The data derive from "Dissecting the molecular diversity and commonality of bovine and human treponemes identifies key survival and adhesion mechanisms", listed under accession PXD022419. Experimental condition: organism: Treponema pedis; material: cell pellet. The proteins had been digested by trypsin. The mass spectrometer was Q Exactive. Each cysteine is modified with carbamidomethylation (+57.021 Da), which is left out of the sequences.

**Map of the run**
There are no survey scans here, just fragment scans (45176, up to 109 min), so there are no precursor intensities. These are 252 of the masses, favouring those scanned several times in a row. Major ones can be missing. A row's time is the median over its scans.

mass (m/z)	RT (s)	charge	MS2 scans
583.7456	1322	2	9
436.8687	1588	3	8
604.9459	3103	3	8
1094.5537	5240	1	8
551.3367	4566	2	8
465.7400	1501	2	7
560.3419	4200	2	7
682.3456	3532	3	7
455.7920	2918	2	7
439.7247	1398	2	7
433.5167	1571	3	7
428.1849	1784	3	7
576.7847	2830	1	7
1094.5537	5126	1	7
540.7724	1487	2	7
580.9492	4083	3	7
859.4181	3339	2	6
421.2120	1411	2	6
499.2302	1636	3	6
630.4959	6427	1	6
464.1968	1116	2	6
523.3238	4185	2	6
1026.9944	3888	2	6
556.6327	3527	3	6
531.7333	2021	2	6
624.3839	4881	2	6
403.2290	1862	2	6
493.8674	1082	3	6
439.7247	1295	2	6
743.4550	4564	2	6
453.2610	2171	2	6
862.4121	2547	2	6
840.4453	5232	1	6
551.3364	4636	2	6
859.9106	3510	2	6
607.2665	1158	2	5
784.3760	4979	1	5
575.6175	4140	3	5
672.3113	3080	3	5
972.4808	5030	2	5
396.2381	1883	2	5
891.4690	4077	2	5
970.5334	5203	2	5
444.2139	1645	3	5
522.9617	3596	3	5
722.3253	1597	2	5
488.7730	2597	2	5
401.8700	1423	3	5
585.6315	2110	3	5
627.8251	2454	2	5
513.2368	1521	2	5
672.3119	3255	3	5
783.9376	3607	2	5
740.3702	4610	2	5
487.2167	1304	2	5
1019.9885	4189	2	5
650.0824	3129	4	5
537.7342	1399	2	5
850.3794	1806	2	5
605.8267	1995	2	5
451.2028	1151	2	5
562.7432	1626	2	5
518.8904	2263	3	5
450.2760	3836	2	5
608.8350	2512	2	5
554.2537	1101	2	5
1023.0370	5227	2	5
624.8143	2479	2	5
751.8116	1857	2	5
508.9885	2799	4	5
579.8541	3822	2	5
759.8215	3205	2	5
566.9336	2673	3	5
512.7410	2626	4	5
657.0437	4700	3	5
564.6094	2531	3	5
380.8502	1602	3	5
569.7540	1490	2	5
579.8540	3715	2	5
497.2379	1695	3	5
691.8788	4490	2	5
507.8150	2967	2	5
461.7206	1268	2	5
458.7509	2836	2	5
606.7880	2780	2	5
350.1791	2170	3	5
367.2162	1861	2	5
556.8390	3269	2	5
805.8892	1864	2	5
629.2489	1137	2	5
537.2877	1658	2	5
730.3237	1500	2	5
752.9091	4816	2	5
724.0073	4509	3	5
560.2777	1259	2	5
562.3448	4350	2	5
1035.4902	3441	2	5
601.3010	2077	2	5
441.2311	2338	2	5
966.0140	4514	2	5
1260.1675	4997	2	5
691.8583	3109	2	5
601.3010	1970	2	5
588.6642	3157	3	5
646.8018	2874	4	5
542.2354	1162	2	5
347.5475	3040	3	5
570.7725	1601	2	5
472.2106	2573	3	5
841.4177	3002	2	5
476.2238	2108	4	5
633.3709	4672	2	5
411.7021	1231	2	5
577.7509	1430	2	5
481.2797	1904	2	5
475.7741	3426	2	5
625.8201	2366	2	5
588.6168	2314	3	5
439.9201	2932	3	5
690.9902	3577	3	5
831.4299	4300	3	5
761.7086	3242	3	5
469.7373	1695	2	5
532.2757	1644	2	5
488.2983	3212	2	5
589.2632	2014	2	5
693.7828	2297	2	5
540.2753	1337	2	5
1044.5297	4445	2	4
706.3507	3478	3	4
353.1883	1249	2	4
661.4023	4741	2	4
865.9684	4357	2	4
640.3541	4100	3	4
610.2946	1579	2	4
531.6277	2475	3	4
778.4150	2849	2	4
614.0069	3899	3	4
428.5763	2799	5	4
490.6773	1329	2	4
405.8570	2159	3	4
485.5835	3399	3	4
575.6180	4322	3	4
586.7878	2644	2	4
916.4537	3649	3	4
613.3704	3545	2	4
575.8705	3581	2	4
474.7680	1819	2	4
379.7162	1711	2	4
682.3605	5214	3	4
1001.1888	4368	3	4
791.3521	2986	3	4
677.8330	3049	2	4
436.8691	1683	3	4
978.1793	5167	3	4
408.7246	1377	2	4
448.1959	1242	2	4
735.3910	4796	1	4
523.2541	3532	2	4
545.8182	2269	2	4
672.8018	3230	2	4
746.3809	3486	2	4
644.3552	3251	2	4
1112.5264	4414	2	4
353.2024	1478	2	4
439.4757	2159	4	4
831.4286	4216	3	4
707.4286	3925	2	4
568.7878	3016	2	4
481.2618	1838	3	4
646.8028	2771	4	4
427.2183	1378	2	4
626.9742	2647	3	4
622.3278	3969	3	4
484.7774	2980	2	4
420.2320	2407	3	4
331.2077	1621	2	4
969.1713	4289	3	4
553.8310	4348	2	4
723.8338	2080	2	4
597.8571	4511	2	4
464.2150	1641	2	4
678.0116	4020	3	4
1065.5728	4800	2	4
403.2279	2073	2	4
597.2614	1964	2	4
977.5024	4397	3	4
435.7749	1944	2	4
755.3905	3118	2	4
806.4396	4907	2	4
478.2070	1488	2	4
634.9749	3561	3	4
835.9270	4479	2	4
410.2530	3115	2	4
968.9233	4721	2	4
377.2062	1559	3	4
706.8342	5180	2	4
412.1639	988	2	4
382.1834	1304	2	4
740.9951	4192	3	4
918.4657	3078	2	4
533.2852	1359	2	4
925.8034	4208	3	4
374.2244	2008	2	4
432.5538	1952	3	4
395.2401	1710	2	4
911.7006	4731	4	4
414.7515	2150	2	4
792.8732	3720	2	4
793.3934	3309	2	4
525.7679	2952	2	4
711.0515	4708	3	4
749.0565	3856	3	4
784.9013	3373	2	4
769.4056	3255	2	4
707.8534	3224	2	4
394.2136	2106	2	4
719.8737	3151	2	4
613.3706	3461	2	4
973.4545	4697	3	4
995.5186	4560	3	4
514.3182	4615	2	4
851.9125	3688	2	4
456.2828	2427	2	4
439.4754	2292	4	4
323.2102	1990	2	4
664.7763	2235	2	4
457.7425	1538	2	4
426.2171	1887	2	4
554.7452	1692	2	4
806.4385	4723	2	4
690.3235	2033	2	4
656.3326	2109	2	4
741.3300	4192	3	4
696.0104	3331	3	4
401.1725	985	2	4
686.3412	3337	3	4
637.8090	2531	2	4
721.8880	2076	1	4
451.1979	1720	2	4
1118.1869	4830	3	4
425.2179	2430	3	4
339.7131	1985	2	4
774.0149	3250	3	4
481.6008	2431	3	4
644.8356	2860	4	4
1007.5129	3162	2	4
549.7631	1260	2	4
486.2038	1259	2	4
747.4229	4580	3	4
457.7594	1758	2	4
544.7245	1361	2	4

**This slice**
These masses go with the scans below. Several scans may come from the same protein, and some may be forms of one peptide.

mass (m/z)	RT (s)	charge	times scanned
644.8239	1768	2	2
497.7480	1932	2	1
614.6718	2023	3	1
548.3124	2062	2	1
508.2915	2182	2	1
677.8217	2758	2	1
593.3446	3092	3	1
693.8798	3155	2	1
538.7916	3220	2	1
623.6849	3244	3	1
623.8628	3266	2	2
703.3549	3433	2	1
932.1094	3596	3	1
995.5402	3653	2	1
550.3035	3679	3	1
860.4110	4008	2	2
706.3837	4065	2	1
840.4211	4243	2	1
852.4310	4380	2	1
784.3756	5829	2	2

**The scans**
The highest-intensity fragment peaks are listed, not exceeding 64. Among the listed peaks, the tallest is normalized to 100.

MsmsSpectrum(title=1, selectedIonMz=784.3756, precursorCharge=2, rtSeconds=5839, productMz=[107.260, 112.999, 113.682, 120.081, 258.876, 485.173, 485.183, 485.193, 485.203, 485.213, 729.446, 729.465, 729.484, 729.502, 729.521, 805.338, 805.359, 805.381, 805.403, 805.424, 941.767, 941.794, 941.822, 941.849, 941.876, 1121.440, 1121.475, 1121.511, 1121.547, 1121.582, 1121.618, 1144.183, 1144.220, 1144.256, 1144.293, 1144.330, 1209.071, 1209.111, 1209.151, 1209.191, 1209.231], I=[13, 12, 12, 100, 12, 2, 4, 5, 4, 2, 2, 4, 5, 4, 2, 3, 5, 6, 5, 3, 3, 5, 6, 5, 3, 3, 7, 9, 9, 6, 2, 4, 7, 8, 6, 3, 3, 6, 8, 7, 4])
Ions assigned: no assignments
Ranked matches: no peptide assigned

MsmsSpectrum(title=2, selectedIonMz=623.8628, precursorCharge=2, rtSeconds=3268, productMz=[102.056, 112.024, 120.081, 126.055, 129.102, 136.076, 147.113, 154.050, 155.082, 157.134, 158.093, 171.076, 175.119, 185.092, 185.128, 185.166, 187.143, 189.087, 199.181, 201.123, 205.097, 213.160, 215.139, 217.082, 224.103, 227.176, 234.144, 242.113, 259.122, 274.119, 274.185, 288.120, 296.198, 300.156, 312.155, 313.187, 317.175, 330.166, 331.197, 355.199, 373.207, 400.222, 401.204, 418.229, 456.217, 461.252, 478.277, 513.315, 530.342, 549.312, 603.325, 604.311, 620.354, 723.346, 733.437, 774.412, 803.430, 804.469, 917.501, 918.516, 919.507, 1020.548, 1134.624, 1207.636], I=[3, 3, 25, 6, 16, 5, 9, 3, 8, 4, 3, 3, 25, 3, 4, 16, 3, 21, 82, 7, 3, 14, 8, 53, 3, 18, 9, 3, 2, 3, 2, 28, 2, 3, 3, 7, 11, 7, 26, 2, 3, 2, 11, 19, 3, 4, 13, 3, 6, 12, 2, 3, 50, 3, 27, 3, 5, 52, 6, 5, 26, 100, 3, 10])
Ions assigned:
1020.55 y10
199.18 a2
217.08 internal TD
804.47 y8
620.35 y6
288.12 internal TDA
733.44 y7
919.51 y9
120.08 F immonium
175.12 y1
189.09 internal TD-CO
227.18 b2
478.28 y4
549.31 y5
401.20 internal ITDA
215.14 internal IT
313.19 internal IAAG
330.17 internal ITD
185.13 internal AI
157.13 internal AI-CO
461.25 y4-NH3
312.16 internal ITD-H2O
300.16 internal DAI
158.09 y1-NH3
187.14 internal IT-CO
205.10 internal GF
603.33 y6-NH3
274.19 y2
Ranked matches: {"IITDAIAAGFVR": "confident, 99%"}
Protein: UvrABC system protein A (uvrA, S5ZP57, Treponema pedis)

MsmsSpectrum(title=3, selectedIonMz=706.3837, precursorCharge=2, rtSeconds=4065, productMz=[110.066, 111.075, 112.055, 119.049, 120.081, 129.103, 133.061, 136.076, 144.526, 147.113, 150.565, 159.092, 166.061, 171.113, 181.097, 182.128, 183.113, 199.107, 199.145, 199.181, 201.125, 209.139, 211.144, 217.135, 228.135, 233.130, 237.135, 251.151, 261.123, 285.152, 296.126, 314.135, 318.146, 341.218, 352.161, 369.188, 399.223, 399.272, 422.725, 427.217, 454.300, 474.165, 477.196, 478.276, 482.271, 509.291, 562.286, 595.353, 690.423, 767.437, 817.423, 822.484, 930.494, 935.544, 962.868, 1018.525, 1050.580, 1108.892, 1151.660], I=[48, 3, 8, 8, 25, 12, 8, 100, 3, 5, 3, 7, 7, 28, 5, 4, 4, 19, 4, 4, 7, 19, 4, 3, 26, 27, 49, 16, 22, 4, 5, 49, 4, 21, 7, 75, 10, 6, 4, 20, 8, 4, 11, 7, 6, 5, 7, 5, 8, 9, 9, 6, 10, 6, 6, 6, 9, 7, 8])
Ions assigned:
136.08 Y immonium
369.19 y3
314.14 internal PTD
233.13 a2
261.12 b2
341.22 internal ILN
427.22 internal PTDI
477.20 b4
930.49 b8
1050.58 y9
454.30 internal ILNL
1151.66 y10
133.06 y1
478.28 internal NLIH
352.16 y3-NH3
822.48 y7
482.27 y4
296.13 internal PTD-H2O
595.35 y5
Ranked matches: {"YPTDILNLIHVN": "confident, 99%"}
Protein: phosphoglycolate phosphatase (TPE_0984, S5ZTL3, Treponema pedis)

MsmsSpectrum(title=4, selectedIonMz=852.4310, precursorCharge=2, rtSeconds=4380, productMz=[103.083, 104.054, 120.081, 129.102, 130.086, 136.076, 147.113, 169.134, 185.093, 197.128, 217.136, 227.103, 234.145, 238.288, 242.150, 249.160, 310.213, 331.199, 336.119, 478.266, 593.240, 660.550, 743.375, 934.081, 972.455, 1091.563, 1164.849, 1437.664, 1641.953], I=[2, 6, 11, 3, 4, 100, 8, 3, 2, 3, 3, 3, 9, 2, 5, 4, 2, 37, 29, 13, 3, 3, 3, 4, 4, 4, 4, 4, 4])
Ions assigned: no assignments
Ranked matches: none found

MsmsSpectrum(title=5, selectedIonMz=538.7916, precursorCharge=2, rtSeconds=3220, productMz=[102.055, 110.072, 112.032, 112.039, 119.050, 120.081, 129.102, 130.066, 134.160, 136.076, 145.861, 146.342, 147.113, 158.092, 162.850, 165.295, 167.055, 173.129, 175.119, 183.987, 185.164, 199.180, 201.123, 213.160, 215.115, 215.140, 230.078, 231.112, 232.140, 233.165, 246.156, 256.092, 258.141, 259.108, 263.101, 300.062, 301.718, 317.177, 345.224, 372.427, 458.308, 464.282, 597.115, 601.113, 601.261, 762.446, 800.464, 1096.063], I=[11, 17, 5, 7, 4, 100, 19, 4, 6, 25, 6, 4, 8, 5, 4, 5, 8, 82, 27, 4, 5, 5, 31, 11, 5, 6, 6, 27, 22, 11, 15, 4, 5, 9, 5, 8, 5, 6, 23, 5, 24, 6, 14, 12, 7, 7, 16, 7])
Ions assigned:
120.08 F immonium
175.12 y1
458.31 y4
345.22 y3
232.14 y2
800.46 y7
102.06 a1
259.11 b2-H2O
601.26 b5-H2O
158.09 y1-NH3
215.12 y2-NH3
Ranked matches: {"EFDNLLLGR": "confident, 99%"}
Protein: FAD-binding protein (TPE_1116, S5ZM11, Treponema pedis)

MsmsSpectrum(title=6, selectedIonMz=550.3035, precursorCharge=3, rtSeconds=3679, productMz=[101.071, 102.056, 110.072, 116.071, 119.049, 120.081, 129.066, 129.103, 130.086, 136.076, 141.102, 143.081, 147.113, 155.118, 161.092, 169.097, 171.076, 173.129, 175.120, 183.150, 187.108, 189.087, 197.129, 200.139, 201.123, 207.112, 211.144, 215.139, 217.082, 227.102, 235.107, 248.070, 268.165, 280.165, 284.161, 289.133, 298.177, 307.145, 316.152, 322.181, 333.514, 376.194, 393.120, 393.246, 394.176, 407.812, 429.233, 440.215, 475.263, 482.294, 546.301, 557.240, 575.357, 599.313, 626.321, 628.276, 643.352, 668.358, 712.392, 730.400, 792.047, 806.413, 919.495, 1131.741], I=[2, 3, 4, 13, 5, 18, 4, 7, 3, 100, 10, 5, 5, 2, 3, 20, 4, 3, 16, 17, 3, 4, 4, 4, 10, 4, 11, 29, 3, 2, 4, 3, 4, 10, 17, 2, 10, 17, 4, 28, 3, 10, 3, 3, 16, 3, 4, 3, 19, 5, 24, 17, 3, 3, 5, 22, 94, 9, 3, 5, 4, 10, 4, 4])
Ions assigned:
136.08 Y immonium
643.35 y6
215.14 internal TL
322.18 y6 2+
546.30 y5
169.10 internal PA
475.26 y4
284.16 b3-H2O
175.12 y1
806.41 y7
141.10 internal PA-CO
376.19 y3
730.40 b7
626.32 y6-NH3
268.17 internal PAV
429.23 internal LTDV
316.15 internal TDV
171.08 b2-H2O
189.09 b2
197.13 internal TL-H2O
919.50 y8
712.39 b7-H2O
187.11 internal VS
161.09 a2
217.08 internal TD
Ranked matches: {"STLLTDVLYPAVSNR": "confident, 99%"}
Protein: UvrABC system protein A (uvrA, S5ZP57, Treponema pedis)

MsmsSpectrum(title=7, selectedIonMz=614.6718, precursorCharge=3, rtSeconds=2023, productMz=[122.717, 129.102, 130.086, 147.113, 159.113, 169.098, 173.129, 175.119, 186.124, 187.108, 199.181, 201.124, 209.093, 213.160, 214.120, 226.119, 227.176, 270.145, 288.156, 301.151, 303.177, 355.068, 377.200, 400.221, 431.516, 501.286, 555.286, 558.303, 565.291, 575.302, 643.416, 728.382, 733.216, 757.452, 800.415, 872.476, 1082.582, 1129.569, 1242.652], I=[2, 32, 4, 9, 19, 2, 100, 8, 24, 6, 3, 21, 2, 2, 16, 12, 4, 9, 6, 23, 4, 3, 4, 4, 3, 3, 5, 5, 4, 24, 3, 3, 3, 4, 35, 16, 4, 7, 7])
Ions assigned:
173.13 a2
800.42 y7
129.10 y1-H2O
186.12 internal VN-CO
575.30 y5
301.15 internal SVN
201.12 b2
159.11 internal SV-CO
214.12 internal VN
226.12 internal PQ
147.11 y1
270.15 b3-H2O
1242.65 y11
1129.57 y10
288.16 b3
187.11 internal SV
565.29 y10 2+
377.20 y3
130.09 y1-NH3
728.38 y13 2+
169.10 internal SV-H2O
213.16 internal VL
Ranked matches: {"SISVNVLSNKPQPTTEK": "confident, 99%"}
Protein: phosphoglycolate phosphatase (TPE_0984, S5ZTL3, Treponema pedis)

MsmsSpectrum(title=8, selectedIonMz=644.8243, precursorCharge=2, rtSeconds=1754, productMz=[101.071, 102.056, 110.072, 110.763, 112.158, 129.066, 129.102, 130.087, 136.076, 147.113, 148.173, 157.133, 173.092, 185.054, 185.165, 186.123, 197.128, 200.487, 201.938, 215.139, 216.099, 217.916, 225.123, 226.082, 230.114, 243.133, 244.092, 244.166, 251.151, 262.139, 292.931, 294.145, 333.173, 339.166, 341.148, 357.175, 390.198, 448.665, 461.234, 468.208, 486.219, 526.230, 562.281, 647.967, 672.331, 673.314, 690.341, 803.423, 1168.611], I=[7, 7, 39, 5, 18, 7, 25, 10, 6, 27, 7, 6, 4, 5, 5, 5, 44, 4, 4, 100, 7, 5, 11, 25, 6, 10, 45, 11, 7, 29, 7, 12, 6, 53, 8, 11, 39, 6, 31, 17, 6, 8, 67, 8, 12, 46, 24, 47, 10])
Ions assigned:
215.14 a2
562.28 y6
339.17 b3-H2O
803.42 y8
673.31 y7-NH3
244.09 internal NE
390.20 y4
461.23 y5
262.14 y2
147.11 y1
226.08 internal NE-H2O
129.10 y1-H2O
690.34 y7
468.21 b4-H2O
672.33 y7-H2O
357.18 b3
225.12 b2-H2O
243.13 b2
130.09 y1-NH3
216.10 internal NE-CO
102.06 a1
101.07 Q immonium
129.07 internal AG
230.11 internal QT
333.17 y3
486.22 b4
173.09 internal TA
Ranked matches: {"ELNELQTAGADK": "confident, 99%"}
Protein: phosphoglycolate phosphatase (TPE_0984, S5ZTL3, Treponema pedis)

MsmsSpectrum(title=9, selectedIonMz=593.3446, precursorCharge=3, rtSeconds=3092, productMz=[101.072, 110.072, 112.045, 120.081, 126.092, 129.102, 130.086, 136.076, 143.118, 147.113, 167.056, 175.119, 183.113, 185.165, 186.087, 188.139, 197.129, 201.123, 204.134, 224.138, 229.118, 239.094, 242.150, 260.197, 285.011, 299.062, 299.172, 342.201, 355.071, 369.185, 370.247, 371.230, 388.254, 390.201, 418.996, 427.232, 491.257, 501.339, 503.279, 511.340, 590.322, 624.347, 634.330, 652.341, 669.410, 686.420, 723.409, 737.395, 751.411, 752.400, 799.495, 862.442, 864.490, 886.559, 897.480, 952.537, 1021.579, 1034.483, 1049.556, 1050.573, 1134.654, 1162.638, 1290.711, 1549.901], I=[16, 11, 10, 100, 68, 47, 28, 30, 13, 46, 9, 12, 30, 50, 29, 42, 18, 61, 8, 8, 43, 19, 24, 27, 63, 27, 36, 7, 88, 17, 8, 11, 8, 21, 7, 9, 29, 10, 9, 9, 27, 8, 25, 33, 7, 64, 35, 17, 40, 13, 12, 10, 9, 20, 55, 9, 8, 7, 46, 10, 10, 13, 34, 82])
Ions assigned:
1549.90 y14
686.42 y6
201.12 a2
129.10 y1-H2O
147.11 y1
229.12 b2
751.41 b14-NH3 2+
299.17 internal LGQ
652.34 internal PDRPVS
130.09 y1-NH3
260.20 y2
369.19 internal PDR
101.07 Q immonium
799.50 y7
371.23 y3-NH3
501.34 y4
862.44 b8-H2O
388.25 y3
370.25 y3-H2O
669.41 y12 2+
Ranked matches: {"IDPDRPVSVLGQIQIK": "confident, 99%"}
Protein: Uncharacterized protein (TPE_1129, S5ZTZ7, Treponema pedis)

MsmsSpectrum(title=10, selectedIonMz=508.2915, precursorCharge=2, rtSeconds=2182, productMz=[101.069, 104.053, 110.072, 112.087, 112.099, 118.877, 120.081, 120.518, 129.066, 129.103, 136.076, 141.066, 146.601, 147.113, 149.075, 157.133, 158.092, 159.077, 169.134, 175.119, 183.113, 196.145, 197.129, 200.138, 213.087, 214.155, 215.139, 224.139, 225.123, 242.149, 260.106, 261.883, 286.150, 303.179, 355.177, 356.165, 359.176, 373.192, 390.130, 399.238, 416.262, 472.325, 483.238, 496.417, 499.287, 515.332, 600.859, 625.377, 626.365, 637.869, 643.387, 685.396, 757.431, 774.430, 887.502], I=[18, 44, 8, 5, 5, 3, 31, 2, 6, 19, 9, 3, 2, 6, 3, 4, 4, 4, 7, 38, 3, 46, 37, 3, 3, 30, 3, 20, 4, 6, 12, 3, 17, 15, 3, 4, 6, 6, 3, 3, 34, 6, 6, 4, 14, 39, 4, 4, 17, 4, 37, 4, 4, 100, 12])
Ions assigned:
774.43 y6
104.05 M immonium
515.33 y4
175.12 y1
643.39 y5
416.26 y3
214.16 a2
224.14 b2-H2O
101.07 a1
286.15 y2-NH3
626.37 y5-NH3
303.18 y2
499.29 p-H2O 2+
260.11 internal MQ
887.50 y7
242.15 b2
373.19 b3
359.18 internal MQV
483.24 b4-H2O
112.09 R-NH3 immonium
158.09 y1-NH3
356.17 b3-NH3
225.12 b2-NH3
355.18 b3-H2O
399.24 y3-NH3
Ranked matches: {"QLMQVIQR": "confident, 99%"}
Protein: UvrABC system protein A (uvrA, S5ZP57, Treponema pedis)

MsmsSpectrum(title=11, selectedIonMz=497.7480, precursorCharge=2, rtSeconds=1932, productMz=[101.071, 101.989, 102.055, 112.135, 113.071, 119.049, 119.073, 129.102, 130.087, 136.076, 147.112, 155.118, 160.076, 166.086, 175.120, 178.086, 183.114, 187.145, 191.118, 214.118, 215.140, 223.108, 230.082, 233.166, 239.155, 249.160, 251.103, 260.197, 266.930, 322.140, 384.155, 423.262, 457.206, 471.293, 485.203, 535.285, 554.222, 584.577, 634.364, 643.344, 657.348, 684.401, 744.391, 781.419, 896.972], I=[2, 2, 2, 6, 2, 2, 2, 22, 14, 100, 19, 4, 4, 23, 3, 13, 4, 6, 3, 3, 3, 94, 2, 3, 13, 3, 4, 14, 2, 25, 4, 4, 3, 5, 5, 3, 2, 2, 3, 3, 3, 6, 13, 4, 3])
Ions assigned:
136.08 Y immonium
223.11 a2
322.14 internal YTG
129.10 y1-H2O
147.11 y1
260.20 y2
130.09 y1-NH3
744.39 y6
485.20 internal YTGY
423.26 y3
251.10 b2
384.16 internal GYY
643.34 y5
554.22 b5-H2O
Ranked matches: {"SYTGYYIK": "confident, 99%"}
Protein: UvrABC system protein A (uvrA, S5ZP57, Treponema pedis)

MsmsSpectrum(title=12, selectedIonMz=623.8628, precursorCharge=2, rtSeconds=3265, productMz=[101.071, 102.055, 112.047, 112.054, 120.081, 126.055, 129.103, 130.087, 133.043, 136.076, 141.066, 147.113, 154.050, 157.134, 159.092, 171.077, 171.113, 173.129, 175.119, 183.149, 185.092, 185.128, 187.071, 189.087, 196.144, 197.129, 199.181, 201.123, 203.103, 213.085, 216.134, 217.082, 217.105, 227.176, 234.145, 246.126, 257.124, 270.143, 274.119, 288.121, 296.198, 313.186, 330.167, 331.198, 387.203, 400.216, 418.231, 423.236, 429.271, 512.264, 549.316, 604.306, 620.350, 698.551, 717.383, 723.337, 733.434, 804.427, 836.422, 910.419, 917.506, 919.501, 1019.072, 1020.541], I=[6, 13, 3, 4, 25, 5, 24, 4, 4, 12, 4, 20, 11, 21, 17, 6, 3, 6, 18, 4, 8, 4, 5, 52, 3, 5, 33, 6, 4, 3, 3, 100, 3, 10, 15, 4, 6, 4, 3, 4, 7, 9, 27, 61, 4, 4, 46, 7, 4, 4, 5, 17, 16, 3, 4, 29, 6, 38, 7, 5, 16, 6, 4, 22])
Same precursor as scan 2 and at about the same time. Shared peaks include that scan's b2, y1, y5, y6, y7, y9 and y10.
Ions assigned:
199.18 a2
120.08 F immonium
1020.54 y10
175.12 y1
620.35 y6
227.18 b2
919.50 y9
733.43 y7
549.32 y5
Ranked matches: {"IITDAIAAGFVR": "confident, 99%"}
Protein: UvrABC system protein A (uvrA, S5ZP57, Treponema pedis)

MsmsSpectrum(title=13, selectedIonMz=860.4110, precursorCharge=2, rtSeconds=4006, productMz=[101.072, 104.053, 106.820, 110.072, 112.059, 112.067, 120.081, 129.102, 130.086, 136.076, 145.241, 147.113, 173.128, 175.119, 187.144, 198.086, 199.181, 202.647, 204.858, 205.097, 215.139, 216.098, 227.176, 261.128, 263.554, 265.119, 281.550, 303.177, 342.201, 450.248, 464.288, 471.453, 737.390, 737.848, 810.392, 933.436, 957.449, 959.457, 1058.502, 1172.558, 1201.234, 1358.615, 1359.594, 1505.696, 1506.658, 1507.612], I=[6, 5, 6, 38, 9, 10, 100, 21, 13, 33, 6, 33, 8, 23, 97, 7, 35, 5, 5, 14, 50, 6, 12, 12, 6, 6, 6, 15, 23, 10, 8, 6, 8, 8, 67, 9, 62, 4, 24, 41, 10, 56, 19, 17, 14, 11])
Ions assigned:
120.08 F immonium
187.14 a2
810.39 y7
957.45 y8
1358.62 y12
215.14 b2
1172.56 y10
1058.50 y9
175.12 y1
1505.70 y13
303.18 y3
205.10 internal FG
450.25 y4
198.09 internal NT-H2O
216.10 internal NT
Ranked matches: {"TLFGENTFSCIFGAR": "confident, 99%"}
Protein: phosphoglycolate phosphatase (TPE_0984, S5ZTL3, Treponema pedis)

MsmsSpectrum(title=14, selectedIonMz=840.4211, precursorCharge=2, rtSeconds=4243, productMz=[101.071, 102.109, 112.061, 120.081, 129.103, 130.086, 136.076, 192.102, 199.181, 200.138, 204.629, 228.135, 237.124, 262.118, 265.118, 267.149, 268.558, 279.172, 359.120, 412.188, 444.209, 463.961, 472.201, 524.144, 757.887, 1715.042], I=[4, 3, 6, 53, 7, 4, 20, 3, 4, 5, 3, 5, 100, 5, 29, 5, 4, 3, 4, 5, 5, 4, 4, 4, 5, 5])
Ions assigned: no assignments
Ranked matches: none found

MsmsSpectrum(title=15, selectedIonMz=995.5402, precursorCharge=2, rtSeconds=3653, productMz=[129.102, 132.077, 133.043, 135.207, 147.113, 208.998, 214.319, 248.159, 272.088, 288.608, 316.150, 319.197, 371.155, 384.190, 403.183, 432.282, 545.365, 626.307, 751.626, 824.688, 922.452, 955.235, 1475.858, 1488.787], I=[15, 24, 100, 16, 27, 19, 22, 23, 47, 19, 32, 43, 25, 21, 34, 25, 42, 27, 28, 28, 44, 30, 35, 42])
Ions assigned:
319.20 y3
545.37 y5
403.18 b4
316.15 b3
147.11 y1
432.28 y4
248.16 y2
129.10 y1-H2O
Ranked matches: {"LSDSVETALQSSGGILLATK": "fairly confident, 90%"}
Protein: UvrABC system protein A (uvrA, S5ZP57, Treponema pedis)

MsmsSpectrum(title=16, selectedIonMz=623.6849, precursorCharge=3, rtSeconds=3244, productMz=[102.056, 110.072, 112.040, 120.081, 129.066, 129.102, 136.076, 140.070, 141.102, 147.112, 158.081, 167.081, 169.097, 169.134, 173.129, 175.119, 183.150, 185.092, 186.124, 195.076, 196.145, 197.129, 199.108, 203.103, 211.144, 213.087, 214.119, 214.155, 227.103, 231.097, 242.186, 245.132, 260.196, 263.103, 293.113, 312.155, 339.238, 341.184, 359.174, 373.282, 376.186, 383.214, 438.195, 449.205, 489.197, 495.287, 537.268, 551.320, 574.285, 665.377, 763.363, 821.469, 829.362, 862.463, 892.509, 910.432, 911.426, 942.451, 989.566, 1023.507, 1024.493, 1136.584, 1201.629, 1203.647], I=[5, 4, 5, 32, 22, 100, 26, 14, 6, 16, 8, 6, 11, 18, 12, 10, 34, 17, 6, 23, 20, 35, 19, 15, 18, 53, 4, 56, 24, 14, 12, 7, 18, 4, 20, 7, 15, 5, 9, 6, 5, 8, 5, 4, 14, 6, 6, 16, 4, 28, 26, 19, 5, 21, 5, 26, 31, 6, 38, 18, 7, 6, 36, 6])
Ions assigned:
129.10 y1-H2O
213.09 b2-H2O
989.57 y9
1201.63 y11
665.38 y5
136.08 Y immonium
862.46 b8-H2O
821.47 y7
260.20 y2
147.11 y1
551.32 internal PLKPD
339.24 internal PLK
203.10 a2
231.10 b2
242.19 y2-H2O
312.16 b3-H2O
537.27 internal PDPAGV
373.28 y3
495.29 y9 2+
102.06 a1
892.51 y8
438.20 internal PDPAG
341.18 internal KPD
449.21 internal GVYE
Ranked matches: {"ETVPLKPDPAGVYEILK": "confident, 99%"}
Protein: phosphoglycolate phosphatase (TPE_0984, S5ZTL3, Treponema pedis)

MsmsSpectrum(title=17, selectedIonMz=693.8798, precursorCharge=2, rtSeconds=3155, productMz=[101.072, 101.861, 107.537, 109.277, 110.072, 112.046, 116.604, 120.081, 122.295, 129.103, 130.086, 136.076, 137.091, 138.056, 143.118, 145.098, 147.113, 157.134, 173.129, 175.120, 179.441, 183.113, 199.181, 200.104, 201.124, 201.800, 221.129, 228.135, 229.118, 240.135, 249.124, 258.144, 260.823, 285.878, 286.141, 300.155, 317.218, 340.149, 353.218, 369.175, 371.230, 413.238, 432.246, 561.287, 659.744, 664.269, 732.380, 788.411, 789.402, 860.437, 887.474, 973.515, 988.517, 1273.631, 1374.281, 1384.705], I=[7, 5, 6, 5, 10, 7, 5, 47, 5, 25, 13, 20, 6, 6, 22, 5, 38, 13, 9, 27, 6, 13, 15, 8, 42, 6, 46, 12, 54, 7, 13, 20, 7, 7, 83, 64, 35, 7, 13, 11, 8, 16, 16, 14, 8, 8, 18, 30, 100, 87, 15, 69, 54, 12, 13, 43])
Ions assigned:
286.14 b3
988.52 y9
229.12 b2
201.12 a2
147.11 y1
317.22 y3
788.41 y7
129.10 y1-H2O
258.14 a3
432.25 y4
887.47 y8
561.29 y5
130.09 y1-NH3
371.23 internal GLTV
Ranked matches: {"IDGLTVNLEDGIK": "confident, 99%"}
Protein: UvrABC system protein A (uvrA, S5ZP57, Treponema pedis)

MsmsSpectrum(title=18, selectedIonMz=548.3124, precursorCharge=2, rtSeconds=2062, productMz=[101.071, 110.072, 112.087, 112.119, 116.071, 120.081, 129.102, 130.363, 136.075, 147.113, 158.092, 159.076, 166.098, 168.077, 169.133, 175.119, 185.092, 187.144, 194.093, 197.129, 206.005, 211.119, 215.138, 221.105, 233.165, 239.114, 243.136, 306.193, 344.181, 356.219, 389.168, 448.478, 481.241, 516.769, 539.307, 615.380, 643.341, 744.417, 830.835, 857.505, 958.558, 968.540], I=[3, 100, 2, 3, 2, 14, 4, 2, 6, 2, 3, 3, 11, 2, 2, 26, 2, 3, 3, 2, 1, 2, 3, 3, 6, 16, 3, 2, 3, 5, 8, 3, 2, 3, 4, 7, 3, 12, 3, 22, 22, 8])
Ions assigned:
110.07 H immonium
175.12 y1
857.51 y7
958.56 y8
239.11 b2
744.42 y6
615.38 y5
356.22 internal IEI
539.31 p-H2O 2+
187.14 internal TI-CO
158.09 y1-NH3
215.14 internal TI
221.11 b2-H2O
243.14 y4-NH3 2+
344.18 internal TIE
481.24 b4
211.12 a2
112.09 R-NH3 immonium
197.13 internal TI-H2O
Ranked matches: {"HTIEIIVDR": "leaning, 70%", "HTIELIVDR": "doubtful, 25%"}
I/L variants: identical fragment masses.
Protein: UvrABC system protein A (uvrA, S5ZP57, Treponema pedis)

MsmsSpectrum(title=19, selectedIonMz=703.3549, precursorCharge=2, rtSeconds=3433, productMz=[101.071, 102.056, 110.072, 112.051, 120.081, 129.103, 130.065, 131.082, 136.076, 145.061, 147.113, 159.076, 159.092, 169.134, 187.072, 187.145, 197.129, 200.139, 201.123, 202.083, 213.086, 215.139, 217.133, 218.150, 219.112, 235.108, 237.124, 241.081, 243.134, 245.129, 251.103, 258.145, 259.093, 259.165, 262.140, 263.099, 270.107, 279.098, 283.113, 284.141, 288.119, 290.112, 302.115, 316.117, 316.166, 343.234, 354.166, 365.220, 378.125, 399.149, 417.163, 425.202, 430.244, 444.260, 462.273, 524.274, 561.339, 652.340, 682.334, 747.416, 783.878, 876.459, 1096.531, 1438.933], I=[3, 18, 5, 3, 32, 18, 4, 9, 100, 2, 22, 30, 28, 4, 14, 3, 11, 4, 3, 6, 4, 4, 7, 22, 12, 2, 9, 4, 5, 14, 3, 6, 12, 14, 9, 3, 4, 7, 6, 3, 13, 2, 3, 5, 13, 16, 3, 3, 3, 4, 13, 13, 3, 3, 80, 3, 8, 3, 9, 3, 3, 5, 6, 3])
Ions assigned:
462.27 y4
120.08 F immonium
159.08 b2
159.09 W immonium
147.11 y1
218.15 y2
129.10 y1-H2O
102.06 E immonium
245.13 internal PF
187.07 internal GE
417.16 b4
288.12 b3
316.17 internal PFA
259.09 internal EE
219.11 internal FA
197.13 internal VP
131.08 a2
561.34 y5
217.13 internal PF-CO
876.46 y7
243.13 internal EI
215.14 internal EI-CO
200.14 y2-H2O
399.15 b4-H2O
169.13 internal VP-CO
241.08 internal EE-H2O
270.11 b3-H2O
747.42 y6
201.12 y2-NH3
365.22 y3
444.26 y4-H2O
Ranked matches: {"TGEEIEWVPFAK": "confident, 99%"}
Protein: FAD-binding protein (TPE_1116, S5ZM11, Treponema pedis)

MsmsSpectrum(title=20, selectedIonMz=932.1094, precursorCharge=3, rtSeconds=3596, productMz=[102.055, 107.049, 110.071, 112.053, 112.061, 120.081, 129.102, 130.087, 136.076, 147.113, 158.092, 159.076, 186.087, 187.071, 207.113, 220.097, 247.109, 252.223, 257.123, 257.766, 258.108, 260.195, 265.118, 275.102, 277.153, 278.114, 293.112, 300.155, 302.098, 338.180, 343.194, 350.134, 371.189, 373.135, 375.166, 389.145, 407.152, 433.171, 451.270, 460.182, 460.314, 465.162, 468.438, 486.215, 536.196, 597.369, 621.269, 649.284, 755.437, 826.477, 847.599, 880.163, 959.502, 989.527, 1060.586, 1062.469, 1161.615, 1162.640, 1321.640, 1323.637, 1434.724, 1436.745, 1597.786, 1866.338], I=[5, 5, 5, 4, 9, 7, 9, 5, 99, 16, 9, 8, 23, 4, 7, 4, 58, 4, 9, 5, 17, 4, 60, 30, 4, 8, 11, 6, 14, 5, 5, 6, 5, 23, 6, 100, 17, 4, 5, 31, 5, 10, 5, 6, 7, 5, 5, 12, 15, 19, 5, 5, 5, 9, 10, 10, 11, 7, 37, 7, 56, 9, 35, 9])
Ions assigned:
389.15 b3-H2O
136.08 Y immonium
265.12 a2
1434.72 y13
1321.64 y12
1597.79 y14
460.18 b4-H2O
275.10 b2-H2O
186.09 internal NA
373.14 internal DADA
826.48 y8
258.11 internal ADA
407.15 b3
147.11 y1
755.44 y7
302.10 internal DAD
1161.62 y11
293.11 b2
1060.59 y10
465.16 internal YDAD
257.12 internal NAA
989.53 y9
158.09 internal NA-CO
129.10 y1-H2O
278.11 internal YN
159.08 internal GT
375.17 internal LCT
350.13 internal AYD
300.16 internal DAL
102.06 a1
338.18 internal HSL
130.09 y1-NH3
371.19 internal ADAL
460.31 y4
110.07 H immonium
597.37 y5
187.07 internal DA
260.20 y2
277.15 internal LY
Ranked matches: {"EYNAAYDADALYLCTAYAGTHSLIK": "confident, 99%"}
Protein: phosphoglycolate phosphatase (TPE_0984, S5ZTL3, Treponema pedis)

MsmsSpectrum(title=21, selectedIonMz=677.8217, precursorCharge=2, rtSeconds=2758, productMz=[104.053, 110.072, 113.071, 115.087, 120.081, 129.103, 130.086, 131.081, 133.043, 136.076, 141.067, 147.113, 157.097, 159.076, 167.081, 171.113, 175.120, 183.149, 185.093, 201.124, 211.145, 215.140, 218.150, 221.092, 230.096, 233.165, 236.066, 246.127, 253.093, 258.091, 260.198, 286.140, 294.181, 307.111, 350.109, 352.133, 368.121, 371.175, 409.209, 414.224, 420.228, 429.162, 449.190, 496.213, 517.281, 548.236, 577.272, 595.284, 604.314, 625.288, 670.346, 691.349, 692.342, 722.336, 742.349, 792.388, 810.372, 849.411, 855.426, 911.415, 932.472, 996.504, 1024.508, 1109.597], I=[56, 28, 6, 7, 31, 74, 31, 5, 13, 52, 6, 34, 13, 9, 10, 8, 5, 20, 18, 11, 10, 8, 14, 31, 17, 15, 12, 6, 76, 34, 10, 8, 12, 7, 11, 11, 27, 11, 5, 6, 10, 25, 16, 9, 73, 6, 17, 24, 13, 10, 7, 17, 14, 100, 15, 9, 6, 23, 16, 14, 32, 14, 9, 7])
Ions assigned:
722.34 y6
129.10 y1-H2O
104.05 M immonium
136.08 Y immonium
147.11 y1
932.47 y8
221.09 b2
130.09 y1-NH3
120.08 F immonium
429.16 internal PSED
294.18 y2
352.13 b3
625.29 y5
409.21 y3
Ranked matches: {"YGMAPIPSEDFK": "confident, 99%"}
Protein: phosphoglycolate phosphatase (TPE_0984, S5ZTL3, Treponema pedis)
Another precursor seems to contribute: DHDKVFLGDKEIGVVTTGTSSPCLK [z=4] - b2 253.09, y2 260.20, b3 368.12, y3 420.23, b4 496.21, y4 517.28, b5 595.28, y5 604.31, y6 691.35, b6 742.35, y7 792.39, y8 849.41

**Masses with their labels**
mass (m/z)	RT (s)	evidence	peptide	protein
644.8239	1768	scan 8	ELNELQTAGADK	phosphoglycolate phosphatase (S5ZTL3)
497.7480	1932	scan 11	SYTGYYIK	uvrA
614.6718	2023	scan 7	SISVNVLSNKPQPTTEK	phosphoglycolate phosphatase (S5ZTL3)
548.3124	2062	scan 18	HTIEIIVDR (I or L uncertain)	uvrA
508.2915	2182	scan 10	QLMQVIQR	uvrA
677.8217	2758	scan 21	YGMAPIPSEDFK	phosphoglycolate phosphatase (S5ZTL3)
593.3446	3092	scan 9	IDPDRPVSVLGQIQIK	Uncharacterized protein (S5ZTZ7)
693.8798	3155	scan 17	IDGLTVNLEDGIK	uvrA
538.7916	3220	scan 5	EFDNLLLGR	FAD-binding protein (S5ZM11)
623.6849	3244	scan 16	ETVPLKPDPAGVYEILK	phosphoglycolate phosphatase (S5ZTL3)
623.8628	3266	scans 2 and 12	IITDAIAAGFVR	uvrA
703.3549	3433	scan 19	TGEEIEWVPFAK	FAD-binding protein (S5ZM11)
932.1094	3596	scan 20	EYNAAYDADALYLCTAYAGTHSLIK	phosphoglycolate phosphatase (S5ZTL3)
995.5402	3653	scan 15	LSDSVETALQSSGGILLATK	uvrA
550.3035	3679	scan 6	STLLTDVLYPAVSNR	uvrA
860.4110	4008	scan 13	TLFGENTFSCIFGAR	phosphoglycolate phosphatase (S5ZTL3)
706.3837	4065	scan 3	YPTDILNLIHVN	phosphoglycolate phosphatase (S5ZTL3)
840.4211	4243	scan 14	unknown	-
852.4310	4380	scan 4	unknown	-
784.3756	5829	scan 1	unknown	-

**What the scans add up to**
- Scans 2, 6, 10, 11, 12, 15, 17 and 18: 7 peptides of UvrABC system protein A (uvrA, S5ZP57, Treponema pedis). These scans cover residues 176-187, 190-202, 209-217, 228-247, 661-675, 883-890 and 943-950 of its 957 residues.
- Scans 3, 7, 8, 13, 16, 20 and 21: 7 peptides of phosphoglycolate phosphatase (TPE_0984, S5ZTL3, Treponema pedis). These scans cover residues 44-55, 87-111, 117-133, 137-168, 206-217 and 221-232 of its 232 residues.
- Scans 5 and 19: 2 peptides of FAD-binding protein (TPE_1116, S5ZM11, Treponema pedis). These scans cover residues 141-152 and 227-235 of its 281 residues.